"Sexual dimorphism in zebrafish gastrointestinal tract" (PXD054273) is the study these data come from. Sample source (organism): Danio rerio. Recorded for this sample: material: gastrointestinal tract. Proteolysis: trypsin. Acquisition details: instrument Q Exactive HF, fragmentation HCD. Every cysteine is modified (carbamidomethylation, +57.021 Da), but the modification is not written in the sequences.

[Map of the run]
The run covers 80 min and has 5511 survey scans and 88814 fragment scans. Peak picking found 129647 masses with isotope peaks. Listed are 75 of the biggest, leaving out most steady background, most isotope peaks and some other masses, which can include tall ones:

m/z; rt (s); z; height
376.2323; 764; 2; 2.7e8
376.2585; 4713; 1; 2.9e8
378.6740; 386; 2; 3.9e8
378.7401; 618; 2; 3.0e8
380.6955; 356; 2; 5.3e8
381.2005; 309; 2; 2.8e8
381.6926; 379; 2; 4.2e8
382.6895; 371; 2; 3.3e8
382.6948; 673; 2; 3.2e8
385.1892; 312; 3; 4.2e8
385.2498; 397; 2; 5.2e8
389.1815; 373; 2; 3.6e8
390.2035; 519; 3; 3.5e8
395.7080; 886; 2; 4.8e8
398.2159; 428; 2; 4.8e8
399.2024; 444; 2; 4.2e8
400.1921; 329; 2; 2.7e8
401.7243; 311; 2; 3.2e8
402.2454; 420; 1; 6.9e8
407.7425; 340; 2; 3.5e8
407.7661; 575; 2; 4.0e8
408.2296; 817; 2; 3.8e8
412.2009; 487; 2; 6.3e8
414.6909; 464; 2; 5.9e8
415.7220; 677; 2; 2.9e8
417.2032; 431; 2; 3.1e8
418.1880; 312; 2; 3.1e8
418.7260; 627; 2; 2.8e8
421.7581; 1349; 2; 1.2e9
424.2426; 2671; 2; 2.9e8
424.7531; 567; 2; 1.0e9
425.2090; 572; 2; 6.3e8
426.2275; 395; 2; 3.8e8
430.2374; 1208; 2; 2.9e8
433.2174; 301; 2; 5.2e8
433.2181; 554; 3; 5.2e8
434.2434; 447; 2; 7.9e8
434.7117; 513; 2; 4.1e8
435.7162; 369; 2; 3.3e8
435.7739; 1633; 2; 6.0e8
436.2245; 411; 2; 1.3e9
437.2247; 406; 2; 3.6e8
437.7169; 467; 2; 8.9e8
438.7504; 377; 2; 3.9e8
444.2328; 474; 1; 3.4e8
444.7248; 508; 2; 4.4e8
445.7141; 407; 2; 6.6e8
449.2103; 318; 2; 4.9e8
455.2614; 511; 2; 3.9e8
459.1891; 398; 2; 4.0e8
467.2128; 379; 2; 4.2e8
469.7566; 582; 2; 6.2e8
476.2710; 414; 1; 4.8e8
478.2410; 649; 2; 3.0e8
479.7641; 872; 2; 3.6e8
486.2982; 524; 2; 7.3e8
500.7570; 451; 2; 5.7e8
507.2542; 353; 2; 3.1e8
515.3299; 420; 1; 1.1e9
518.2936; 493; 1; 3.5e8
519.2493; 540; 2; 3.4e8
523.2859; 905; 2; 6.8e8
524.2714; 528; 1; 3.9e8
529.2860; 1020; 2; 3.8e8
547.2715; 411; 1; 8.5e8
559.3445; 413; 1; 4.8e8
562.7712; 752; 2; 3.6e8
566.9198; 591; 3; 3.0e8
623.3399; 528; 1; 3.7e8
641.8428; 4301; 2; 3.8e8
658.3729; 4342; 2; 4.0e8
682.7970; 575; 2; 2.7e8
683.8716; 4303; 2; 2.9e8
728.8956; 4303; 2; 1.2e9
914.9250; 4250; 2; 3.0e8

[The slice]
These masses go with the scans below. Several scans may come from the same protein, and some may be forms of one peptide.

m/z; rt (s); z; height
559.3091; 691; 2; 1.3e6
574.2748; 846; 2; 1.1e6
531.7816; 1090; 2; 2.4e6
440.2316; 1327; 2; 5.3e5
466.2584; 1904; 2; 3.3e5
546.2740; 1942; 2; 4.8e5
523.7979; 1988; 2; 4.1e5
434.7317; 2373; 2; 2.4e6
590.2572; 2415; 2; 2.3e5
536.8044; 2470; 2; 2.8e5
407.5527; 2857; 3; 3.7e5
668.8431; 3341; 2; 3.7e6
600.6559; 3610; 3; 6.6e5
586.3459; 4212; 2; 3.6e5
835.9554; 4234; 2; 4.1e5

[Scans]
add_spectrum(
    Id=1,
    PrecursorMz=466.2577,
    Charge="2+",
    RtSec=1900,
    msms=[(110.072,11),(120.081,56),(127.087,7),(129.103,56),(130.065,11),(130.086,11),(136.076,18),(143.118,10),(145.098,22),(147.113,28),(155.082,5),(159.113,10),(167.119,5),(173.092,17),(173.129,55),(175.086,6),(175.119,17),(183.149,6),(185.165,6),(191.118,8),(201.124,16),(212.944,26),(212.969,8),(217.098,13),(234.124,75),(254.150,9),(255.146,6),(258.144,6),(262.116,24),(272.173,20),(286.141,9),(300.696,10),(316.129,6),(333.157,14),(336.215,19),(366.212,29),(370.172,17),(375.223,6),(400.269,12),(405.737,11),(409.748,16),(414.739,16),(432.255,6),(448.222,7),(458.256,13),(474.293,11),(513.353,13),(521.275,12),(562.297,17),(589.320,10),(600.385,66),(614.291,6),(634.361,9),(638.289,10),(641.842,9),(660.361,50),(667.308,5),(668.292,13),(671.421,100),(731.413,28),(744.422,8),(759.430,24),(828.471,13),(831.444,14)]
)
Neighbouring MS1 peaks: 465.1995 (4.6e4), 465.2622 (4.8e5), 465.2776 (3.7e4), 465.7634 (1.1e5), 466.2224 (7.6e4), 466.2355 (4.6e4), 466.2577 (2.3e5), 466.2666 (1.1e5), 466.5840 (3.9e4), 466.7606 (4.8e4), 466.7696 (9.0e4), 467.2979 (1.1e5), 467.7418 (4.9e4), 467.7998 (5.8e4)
Interpreted peaks: 129.103 (y1-H2O), 130.086 (y1-NH3), 145.098 (a2), 147.113 (y1), 155.082 (b2-H2O), 173.092 (b2), 254.150 (b3-H2O), 375.223 (y3), 474.293 (y4), 589.320 (y5), 660.361 (y6), 759.430 (y7)
Suggested sequence: ATVADVLDK (confidence 95%)
Source protein: Peroxisomal multifunctional enzyme type 2 (hsd17b4, Q8AYH1)

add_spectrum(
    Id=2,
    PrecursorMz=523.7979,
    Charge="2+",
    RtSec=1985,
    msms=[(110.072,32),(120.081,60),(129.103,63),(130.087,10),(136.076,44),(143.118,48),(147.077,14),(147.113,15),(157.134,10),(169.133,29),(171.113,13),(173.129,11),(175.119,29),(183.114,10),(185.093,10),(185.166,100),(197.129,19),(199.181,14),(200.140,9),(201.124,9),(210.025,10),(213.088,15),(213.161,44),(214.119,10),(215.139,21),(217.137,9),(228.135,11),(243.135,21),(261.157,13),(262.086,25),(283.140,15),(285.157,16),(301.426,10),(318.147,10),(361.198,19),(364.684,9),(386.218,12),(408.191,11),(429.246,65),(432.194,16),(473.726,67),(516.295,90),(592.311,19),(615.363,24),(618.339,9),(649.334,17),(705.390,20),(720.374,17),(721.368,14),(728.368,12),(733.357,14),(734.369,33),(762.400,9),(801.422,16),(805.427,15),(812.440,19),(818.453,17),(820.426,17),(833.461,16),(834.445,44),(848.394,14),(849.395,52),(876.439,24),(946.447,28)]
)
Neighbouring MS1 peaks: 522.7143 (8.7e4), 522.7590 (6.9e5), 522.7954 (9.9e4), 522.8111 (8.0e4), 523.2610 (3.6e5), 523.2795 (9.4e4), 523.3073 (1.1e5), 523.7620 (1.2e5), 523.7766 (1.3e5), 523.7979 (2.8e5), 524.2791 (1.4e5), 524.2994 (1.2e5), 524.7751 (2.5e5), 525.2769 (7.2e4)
Interpreted peaks: 129.103 (y1-H2O), 130.087 (y1-NH3), 136.076 (imm. Y), 147.113 (y1), 185.166 (a2), 213.161 (b2), 261.157 (y2), 283.140 (internal PAN), 429.246 (y4), 592.311 (y5), 705.390 (y6), 834.445 (y7)
Suggested sequence: VIELYPANK (confidence 99%)
Source protein: peptidylprolyl isomerase (fkbp4, F8W2D1)

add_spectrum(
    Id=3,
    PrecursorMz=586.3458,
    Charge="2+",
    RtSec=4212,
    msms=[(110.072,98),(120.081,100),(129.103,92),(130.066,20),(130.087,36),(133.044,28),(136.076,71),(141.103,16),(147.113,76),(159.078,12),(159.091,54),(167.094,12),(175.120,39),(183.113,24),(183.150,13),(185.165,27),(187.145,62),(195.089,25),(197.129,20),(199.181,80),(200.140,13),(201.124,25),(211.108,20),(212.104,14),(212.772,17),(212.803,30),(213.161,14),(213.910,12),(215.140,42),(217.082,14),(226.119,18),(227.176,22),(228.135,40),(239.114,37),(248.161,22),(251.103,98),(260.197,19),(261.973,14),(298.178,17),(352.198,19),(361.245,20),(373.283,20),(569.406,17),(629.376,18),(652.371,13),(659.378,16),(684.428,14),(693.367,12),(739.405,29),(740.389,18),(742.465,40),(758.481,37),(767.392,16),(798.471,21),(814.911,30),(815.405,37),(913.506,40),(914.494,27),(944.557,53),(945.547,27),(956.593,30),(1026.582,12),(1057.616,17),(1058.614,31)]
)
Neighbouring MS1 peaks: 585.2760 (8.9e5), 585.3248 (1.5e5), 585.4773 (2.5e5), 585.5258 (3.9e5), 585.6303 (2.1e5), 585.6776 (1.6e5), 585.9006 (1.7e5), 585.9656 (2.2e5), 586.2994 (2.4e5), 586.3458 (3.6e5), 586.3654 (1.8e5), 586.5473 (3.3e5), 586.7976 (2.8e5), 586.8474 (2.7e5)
Interpreted peaks: 129.103 (y1-H2O), 130.087 (y1-NH3), 147.113 (y1), 159.091 (imm. W), 200.140 (a2), 211.108 (b2-NH3), 228.135 (b2), 248.161 (y2), 361.245 (y3), 569.406 (y5-H2O), 684.428 (y6-NH3), 758.481 (y7), 944.557 (y8), 1058.614 (y9)
Suggested sequence: INWGNIIITK (confidence 99%)
Source protein: Bifunctional glutamate/proline--tRNA ligase (eprs1, A0A8M3ARK1)

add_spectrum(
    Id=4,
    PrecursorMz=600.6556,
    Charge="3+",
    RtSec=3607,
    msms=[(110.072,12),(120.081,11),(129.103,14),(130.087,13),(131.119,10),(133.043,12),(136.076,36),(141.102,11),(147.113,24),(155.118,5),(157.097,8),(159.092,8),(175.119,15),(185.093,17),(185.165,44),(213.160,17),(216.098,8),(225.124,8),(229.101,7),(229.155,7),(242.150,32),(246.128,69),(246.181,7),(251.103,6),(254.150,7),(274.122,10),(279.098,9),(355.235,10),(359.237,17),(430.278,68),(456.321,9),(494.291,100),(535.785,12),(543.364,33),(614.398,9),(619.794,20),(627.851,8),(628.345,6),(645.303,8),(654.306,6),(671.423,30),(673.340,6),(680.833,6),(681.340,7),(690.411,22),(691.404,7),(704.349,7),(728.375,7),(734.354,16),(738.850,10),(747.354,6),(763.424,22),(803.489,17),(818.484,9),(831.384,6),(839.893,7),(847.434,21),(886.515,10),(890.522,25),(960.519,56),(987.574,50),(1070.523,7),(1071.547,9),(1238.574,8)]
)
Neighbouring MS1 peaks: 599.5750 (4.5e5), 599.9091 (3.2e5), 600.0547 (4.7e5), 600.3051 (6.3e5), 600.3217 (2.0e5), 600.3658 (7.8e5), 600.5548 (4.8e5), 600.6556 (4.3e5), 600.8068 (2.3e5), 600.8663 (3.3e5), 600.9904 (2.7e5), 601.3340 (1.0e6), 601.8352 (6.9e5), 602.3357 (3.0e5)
Interpreted peaks: 110.072 (imm. H), 129.103 (y1-H2O), 130.087 (y1-NH3), 133.043 (a1), 136.076 (imm. Y), 147.113 (y1), 229.155 (y2-NH3), 246.128 (a2), 246.181 (y2), 274.122 (b2), 456.321 (y4), 627.851 (y11^2), 763.424 (y14^2), 818.484 (y7)
Suggested sequence: CLGTLGLEHYQAPLVK with an M+1 precursor (confidence 80%) / another sequence or form (confidence 20%)
Source protein: Si:busm1-6a2.1 (ogfr2, Q08CQ7), if the peptide is right

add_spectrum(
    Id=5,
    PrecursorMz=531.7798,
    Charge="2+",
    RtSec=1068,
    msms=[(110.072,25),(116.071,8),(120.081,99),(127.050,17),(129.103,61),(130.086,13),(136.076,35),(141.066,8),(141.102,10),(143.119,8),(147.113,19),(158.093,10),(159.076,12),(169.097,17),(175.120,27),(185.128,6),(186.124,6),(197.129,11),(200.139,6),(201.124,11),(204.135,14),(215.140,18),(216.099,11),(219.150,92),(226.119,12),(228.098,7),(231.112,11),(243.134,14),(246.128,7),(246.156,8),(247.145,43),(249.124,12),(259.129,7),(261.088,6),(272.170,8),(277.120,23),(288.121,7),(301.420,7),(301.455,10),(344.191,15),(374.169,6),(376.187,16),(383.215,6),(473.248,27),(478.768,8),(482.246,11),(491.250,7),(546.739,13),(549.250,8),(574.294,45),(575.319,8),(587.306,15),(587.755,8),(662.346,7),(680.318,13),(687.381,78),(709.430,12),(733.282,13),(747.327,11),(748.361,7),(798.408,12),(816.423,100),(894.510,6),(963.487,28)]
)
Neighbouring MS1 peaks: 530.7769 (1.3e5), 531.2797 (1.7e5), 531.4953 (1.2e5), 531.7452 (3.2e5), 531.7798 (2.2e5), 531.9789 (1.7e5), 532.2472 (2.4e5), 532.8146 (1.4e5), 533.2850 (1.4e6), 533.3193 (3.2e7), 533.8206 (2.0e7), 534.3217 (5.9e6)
Interpreted peaks: 120.081 (imm. F), 158.093 (y1-NH3), 175.120 (y1), 197.129 (internal TL-H2O), 215.140 (internal TL), 219.150 (a2), 247.145 (b2), 249.124 (internal FE-CO), 277.120 (internal FE), 344.191 (y7^2), 376.187 (b3), 473.248 (y5), 482.246 (y9^2), 491.250 (internal FETL), 687.381 (y7), 798.408 (y8-H2O), 816.423 (y8), 963.487 (y9)
Suggested sequence: VFETLGPSGR (confidence 80%) / another sequence or form (confidence 20%)
Source protein: Mitogen-activated protein kinase 6 isoform X1 (mapk6, A0AC58HTW2), if the peptide is right

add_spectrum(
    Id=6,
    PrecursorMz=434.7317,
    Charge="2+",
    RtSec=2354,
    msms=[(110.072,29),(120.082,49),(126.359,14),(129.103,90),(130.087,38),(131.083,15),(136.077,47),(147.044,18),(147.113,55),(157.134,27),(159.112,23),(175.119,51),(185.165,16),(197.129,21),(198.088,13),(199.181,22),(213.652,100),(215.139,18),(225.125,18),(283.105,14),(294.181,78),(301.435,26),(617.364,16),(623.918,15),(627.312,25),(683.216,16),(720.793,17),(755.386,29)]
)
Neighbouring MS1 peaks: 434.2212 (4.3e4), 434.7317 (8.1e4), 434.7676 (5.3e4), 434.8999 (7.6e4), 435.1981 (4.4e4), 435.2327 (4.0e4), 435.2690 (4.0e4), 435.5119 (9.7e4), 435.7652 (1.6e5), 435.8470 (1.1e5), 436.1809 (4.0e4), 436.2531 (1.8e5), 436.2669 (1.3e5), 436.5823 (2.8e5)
Interpreted peaks: no assignments
Suggested sequence: no peptide assigned

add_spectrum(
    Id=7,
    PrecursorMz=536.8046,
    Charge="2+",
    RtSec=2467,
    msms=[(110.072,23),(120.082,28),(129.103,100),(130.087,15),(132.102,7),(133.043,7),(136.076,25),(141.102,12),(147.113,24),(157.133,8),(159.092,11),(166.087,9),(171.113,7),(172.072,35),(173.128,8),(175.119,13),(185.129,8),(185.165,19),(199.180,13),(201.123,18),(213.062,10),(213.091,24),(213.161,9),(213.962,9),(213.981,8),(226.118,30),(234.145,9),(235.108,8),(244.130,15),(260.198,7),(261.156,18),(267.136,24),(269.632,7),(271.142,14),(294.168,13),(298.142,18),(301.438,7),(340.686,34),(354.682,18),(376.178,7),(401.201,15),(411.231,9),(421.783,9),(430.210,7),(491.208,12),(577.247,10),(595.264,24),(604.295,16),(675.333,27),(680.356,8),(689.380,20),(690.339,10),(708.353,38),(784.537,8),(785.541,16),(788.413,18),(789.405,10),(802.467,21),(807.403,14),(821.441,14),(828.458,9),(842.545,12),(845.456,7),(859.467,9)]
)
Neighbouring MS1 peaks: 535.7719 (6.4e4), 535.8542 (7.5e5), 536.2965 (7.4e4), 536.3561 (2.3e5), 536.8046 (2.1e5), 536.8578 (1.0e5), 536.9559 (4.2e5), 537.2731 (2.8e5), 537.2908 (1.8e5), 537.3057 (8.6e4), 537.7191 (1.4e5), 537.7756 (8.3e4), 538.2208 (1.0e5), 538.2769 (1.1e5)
Interpreted peaks: 129.103 (y1-H2O), 130.087 (y1-NH3), 147.113 (y1), 172.072 (b2), 234.145 (y2), 271.142 (b3), 689.380 (y6), 802.467 (y7)
Suggested sequence: GNVLEQVVSK (confidence 90%)
Source protein: Hydroxysteroid 11-beta-dehydrogenase 1-like protein (hsd11b1l, Q6PUF3)
Further peaks fit a co-eluting peptide: RHPM[+15.9949]GLIIALDDNK [z=3] - 261.156 (y2), 294.168 (b2), 491.208 (y4), 604.295 (y5), 675.333 (y6), 788.413 (y7)

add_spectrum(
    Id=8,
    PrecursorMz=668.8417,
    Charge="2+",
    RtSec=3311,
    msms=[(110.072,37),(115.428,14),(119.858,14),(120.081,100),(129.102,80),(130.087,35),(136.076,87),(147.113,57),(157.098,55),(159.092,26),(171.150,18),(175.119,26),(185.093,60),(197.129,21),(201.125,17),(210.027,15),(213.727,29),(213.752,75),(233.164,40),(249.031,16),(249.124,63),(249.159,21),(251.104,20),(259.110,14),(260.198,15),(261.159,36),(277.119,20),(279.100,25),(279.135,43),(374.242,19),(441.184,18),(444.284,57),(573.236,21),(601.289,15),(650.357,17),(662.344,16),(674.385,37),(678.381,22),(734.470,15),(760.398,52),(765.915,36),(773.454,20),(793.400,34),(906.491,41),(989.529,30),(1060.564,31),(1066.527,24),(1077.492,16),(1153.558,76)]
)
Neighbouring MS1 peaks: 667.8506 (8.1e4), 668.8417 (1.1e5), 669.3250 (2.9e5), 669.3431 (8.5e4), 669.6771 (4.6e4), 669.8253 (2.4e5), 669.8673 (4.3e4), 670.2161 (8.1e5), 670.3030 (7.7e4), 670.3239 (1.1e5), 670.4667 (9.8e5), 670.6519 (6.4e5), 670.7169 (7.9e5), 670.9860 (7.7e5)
Interpreted peaks: 120.081 (imm. F), 129.102 (y1-H2O), 130.087 (y1-NH3), 147.113 (y1), 249.124 (a2), 259.110 (b2-H2O), 261.159 (y2), 277.119 (b2), 374.242 (y3), 674.385 (y6), 773.454 (y7), 989.529 (y9), 1060.564 (y10)
Suggested sequence: EFASEVSNVLNK (confidence 99%)
Source protein: Signal transducing adaptor molecule (SH3 domain and ITAM motif) 1 (stam, A5PMY5)

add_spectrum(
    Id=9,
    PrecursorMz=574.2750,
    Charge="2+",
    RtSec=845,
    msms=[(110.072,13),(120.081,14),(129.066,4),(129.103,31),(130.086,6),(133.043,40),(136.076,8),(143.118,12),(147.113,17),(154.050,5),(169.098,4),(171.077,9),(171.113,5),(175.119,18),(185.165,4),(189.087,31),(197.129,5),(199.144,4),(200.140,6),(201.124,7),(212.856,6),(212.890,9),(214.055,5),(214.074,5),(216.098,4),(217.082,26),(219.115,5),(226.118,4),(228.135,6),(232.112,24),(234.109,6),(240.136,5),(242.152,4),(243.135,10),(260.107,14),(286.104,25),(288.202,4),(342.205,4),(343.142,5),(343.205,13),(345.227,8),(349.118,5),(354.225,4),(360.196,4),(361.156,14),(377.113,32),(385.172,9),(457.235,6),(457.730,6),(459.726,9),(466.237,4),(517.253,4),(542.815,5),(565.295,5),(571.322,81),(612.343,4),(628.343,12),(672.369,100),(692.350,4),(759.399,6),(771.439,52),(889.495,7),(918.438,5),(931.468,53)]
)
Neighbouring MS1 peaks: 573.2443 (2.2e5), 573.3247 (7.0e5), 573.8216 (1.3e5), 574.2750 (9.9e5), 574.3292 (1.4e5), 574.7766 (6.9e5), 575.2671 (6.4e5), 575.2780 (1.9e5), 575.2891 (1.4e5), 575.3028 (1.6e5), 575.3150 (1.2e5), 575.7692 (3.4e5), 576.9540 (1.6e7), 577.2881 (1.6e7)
Interpreted peaks: 133.043 (imm. C(cam)), 143.118 (internal AV-CO), 171.113 (internal AV), 175.119 (y1), 189.087 (a2), 201.124 (internal VT), 217.082 (b2), 232.112 (internal CV-CO), 260.107 (internal CV), 343.142 (internal CVT-H2O), 345.227 (y3), 349.118 (a3), 361.156 (internal CVT), 377.113 (b3), 457.730 (y8-NH3^2), 466.237 (y8^2), 571.322 (y5), 672.369 (y6), 771.439 (y7), 931.468 (y8)
Suggested sequence: SECVTPEAVR (confidence 99%)
Source protein: Peroxisomal multifunctional enzyme type 2 (hsd17b4, Q8AYH1)

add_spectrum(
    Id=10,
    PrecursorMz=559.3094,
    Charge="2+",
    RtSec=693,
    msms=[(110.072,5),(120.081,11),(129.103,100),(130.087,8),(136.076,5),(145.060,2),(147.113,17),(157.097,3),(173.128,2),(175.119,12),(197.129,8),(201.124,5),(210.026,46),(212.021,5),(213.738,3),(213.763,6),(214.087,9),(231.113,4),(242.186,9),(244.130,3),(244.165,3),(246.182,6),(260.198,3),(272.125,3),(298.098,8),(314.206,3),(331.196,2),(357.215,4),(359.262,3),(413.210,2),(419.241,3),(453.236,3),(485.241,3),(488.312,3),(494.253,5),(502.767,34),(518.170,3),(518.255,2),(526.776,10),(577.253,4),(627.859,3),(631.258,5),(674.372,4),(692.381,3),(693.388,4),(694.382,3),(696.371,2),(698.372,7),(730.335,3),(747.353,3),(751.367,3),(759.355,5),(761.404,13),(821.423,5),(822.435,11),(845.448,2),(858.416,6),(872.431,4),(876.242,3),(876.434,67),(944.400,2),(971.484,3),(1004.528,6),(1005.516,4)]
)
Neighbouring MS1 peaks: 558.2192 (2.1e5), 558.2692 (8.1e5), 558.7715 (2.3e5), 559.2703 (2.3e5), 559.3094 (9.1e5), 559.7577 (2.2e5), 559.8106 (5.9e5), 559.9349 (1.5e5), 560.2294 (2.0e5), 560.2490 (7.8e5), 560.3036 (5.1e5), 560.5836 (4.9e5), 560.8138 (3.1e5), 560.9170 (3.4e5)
Interpreted peaks: 129.103 (y1-H2O), 130.087 (y1-NH3), 147.113 (y1), 242.186 (b2), 246.182 (y2), 357.215 (b3), 359.262 (y3), 488.312 (y4), 494.253 (y9-NH3^2), 502.767 (y9^2), 674.372 (y6), 759.355 (b7), 761.404 (y7), 858.416 (y8-H2O), 872.431 (b8), 876.434 (y8), 1004.528 (y9)
Suggested sequence: IKDSGEELVK (confidence 99%)
Source protein: Peroxisomal multifunctional enzyme type 2 (hsd17b4, Q8AYH1)

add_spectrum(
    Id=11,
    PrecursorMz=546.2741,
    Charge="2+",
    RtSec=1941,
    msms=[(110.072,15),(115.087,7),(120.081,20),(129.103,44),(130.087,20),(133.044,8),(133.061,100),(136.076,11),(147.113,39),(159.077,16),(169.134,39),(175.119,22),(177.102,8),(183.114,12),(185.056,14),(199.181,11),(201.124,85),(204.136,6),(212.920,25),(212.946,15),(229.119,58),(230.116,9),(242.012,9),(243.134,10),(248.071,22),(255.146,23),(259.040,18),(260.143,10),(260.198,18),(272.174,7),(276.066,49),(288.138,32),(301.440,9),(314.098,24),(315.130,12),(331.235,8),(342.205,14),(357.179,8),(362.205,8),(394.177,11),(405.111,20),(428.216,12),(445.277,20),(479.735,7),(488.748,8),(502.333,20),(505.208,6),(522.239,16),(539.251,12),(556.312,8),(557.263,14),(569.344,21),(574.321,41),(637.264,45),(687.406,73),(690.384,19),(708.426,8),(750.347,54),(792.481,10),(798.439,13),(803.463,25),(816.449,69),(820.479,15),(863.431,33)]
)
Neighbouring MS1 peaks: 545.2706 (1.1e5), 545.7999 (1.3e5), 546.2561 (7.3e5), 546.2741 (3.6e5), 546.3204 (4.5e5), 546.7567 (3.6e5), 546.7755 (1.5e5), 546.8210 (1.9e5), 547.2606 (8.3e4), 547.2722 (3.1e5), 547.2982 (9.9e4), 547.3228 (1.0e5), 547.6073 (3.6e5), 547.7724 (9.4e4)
Interpreted peaks: 129.103 (y1-H2O), 130.087 (y1-NH3), 133.044 (imm. C(cam)), 147.113 (y1), 201.124 (a2), 229.119 (b2), 342.205 (b3), 357.179 (internal LDQ), 394.177 (y3), 505.208 (y4-NH3), 522.239 (y4), 637.264 (y5), 750.347 (y6), 863.431 (y7)
Suggested sequence: DLLLDQCSK (confidence 99%)
Source protein: Bifunctional glutamate/proline--tRNA ligase (eprs1, A0A8M3ARK1)

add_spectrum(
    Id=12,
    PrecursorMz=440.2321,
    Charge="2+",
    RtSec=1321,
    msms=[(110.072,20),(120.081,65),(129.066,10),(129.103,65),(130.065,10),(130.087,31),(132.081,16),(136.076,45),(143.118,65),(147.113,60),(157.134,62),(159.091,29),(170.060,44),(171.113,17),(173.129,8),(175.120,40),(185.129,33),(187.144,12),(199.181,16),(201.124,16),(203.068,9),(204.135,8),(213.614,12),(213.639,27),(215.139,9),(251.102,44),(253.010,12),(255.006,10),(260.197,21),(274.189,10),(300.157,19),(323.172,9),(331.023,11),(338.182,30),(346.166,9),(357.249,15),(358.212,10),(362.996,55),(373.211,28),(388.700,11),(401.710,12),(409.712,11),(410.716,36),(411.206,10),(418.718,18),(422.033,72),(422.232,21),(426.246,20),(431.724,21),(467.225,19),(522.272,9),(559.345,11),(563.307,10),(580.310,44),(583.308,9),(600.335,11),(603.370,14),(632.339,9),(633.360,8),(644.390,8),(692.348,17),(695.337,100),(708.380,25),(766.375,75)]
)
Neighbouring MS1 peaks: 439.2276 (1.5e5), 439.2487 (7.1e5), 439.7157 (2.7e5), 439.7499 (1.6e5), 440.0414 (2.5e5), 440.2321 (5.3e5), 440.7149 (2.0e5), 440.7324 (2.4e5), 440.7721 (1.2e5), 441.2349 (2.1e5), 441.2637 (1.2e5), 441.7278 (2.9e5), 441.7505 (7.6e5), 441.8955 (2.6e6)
Interpreted peaks: 136.076 (imm. Y), 157.134 (a2), 175.120 (y1), 185.129 (b2), 300.157 (b3), 338.182 (y2), 431.724 (precursor-NH3^2), 467.225 (y3), 580.310 (y4), 695.337 (y5), 766.375 (y6)
Suggested sequence: LADIEYR (confidence 99%)
Source protein: Activator 1 subunit 5 (rfc5, Q6DRK4)

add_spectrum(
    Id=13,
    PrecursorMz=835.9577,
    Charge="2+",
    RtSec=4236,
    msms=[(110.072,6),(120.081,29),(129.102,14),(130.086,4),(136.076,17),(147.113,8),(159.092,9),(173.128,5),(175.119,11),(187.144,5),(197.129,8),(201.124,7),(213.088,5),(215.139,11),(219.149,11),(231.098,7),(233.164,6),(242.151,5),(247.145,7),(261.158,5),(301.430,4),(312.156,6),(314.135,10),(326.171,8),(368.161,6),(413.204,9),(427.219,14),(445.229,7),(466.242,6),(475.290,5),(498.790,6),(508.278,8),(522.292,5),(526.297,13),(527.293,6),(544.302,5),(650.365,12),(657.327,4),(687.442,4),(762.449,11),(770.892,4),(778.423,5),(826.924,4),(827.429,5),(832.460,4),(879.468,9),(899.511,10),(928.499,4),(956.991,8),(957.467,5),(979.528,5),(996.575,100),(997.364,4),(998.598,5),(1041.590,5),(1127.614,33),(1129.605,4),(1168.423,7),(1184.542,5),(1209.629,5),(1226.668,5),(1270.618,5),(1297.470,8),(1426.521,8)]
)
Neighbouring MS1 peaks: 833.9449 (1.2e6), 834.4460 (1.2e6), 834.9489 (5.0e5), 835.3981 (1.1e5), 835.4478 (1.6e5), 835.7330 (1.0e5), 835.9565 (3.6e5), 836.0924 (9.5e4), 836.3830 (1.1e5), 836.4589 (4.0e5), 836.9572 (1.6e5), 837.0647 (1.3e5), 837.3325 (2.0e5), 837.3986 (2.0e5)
Interpreted peaks: 129.102 (y1-H2O), 130.086 (y1-NH3), 147.113 (y1), 173.128 (internal TV-CO), 187.144 (a2), 197.129 (b2-H2O), 201.124 (internal TV), 213.088 (internal PD), 215.139 (b2), 231.098 (internal TE), 326.171 (b3-H2O), 427.219 (b4-H2O), 445.229 (b4), 475.290 (y4), 498.790 (y9^2), 522.292 (internal PPDLV), 544.302 (b5), 657.327 (b6-H2O), 687.442 (y6), 770.892 (y14-NH3^2), 899.511 (y8), 996.575 (y9), 1127.614 (y10), 1226.668 (y11)
Suggested sequence: LTETVMPPDLVQSLK (confidence 99%)
Source protein: Peroxisomal multifunctional enzyme type 2 (hsd17b4, Q8AYH1)

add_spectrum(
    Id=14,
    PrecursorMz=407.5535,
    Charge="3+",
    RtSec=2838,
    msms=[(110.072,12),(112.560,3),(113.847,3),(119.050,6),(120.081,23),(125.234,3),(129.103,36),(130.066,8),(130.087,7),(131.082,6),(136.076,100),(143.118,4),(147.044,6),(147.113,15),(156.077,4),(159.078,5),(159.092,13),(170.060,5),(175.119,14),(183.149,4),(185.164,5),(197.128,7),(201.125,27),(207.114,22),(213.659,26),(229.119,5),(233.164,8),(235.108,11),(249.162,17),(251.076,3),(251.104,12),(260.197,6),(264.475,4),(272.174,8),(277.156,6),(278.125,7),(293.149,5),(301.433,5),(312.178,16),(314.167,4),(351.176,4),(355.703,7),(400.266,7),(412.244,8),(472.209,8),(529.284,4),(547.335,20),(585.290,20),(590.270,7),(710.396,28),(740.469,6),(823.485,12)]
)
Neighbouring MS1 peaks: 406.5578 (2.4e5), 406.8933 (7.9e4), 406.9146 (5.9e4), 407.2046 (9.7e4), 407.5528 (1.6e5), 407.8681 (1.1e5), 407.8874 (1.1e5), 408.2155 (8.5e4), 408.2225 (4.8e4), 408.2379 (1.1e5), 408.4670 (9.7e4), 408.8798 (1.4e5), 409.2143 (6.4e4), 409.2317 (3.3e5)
Interpreted peaks: 120.081 (imm. F), 136.076 (imm. Y), 175.119 (y1), 207.114 (a2), 235.108 (b2), 249.162 (internal YL-CO), 272.174 (y2), 277.156 (internal YL), 355.703 (y5^2), 400.266 (y3), 412.244 (y6^2), 547.335 (y4), 710.396 (y5), 823.485 (y6)
Suggested sequence: YAYLYFKPR (confidence 99%)
Source protein: Si:busm1-6a2.1 (ogfr2, Q08CQ7)

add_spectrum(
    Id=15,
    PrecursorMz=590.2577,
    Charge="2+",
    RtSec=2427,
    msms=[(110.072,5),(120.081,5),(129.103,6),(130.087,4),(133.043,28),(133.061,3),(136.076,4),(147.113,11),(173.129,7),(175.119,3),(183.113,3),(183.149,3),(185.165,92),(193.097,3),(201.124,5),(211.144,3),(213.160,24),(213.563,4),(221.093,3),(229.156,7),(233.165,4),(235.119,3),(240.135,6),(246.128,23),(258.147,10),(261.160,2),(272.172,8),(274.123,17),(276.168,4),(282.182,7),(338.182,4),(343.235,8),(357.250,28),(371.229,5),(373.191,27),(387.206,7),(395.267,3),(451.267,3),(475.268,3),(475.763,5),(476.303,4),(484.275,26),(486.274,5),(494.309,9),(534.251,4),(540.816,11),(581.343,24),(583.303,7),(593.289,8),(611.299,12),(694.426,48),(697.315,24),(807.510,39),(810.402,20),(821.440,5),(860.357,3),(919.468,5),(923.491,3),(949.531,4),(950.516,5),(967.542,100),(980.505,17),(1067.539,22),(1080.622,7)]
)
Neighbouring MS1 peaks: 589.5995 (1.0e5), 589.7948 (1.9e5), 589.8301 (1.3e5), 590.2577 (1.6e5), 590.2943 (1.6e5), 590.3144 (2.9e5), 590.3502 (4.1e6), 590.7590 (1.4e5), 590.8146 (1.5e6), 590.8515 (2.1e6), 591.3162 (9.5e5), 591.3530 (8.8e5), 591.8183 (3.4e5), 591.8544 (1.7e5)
Interpreted peaks: 136.076 (imm. Y), 175.119 (y1), 193.097 (a2), 221.093 (b2), 272.172 (y2), 860.357 (y7)
Suggested sequence: GYVDGWDDPR (confidence 90%)
Source protein: Bifunctional glutamate/proline--tRNA ligase (eprs1, A0A8M3ARK1)
Further peaks fit a co-eluting peptide: VICILSHPIK [z=2] - 147.113 (y1), 213.160 (b2), 357.250 (y3), 373.191 (b3), 486.274 (b4), 494.309 (y4), 581.343 (y5), 694.426 (y6), 807.510 (y7), 967.542 (y8), 1080.622 (y9)

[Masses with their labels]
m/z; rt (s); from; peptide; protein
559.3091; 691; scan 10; IKDSGEELVK; hsd17b4
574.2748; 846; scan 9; SECVTPEAVR; hsd17b4
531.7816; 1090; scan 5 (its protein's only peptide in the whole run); VFETLGPSGR (uncertain); mapk6, if the peptide is right (rests on one peptide)
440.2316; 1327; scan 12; LADIEYR; rfc5
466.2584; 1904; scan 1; ATVADVLDK; hsd17b4
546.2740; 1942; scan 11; DLLLDQCSK; eprs1
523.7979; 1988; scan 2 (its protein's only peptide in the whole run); VIELYPANK; fkbp4 (rests on one peptide)
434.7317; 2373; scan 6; not assigned; -
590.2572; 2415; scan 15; GYVDGWDDPR; eprs1
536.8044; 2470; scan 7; GNVLEQVVSK; hsd11b1l
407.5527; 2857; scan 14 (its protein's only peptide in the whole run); YAYLYFKPR; ogfr2 (rests on one peptide)
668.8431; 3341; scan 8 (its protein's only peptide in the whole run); EFASEVSNVLNK; stam (rests on one peptide)
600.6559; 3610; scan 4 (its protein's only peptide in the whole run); CLGTLGLEHYQAPLVK with an M+1 precursor (uncertain); ogfr2, if the peptide is right (rests on one peptide)
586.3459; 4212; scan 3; INWGNIIITK; eprs1
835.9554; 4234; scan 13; LTETVMPPDLVQSLK; hsd17b4

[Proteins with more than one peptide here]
- Scans 1, 9, 10 and 13: 4 peptides of Peroxisomal multifunctional enzyme type 2 (hsd17b4, Q8AYH1). These scans cover residues 200-214, 261-270, 420-428 and 626-635 of its 725 residues.
- Scans 3, 11 and 15: 3 peptides of Bifunctional glutamate/proline--tRNA ligase (eprs1, A0A8M3ARK1). These scans cover residues 444-453, 575-584 and 1499-1507 of its 1690 residues.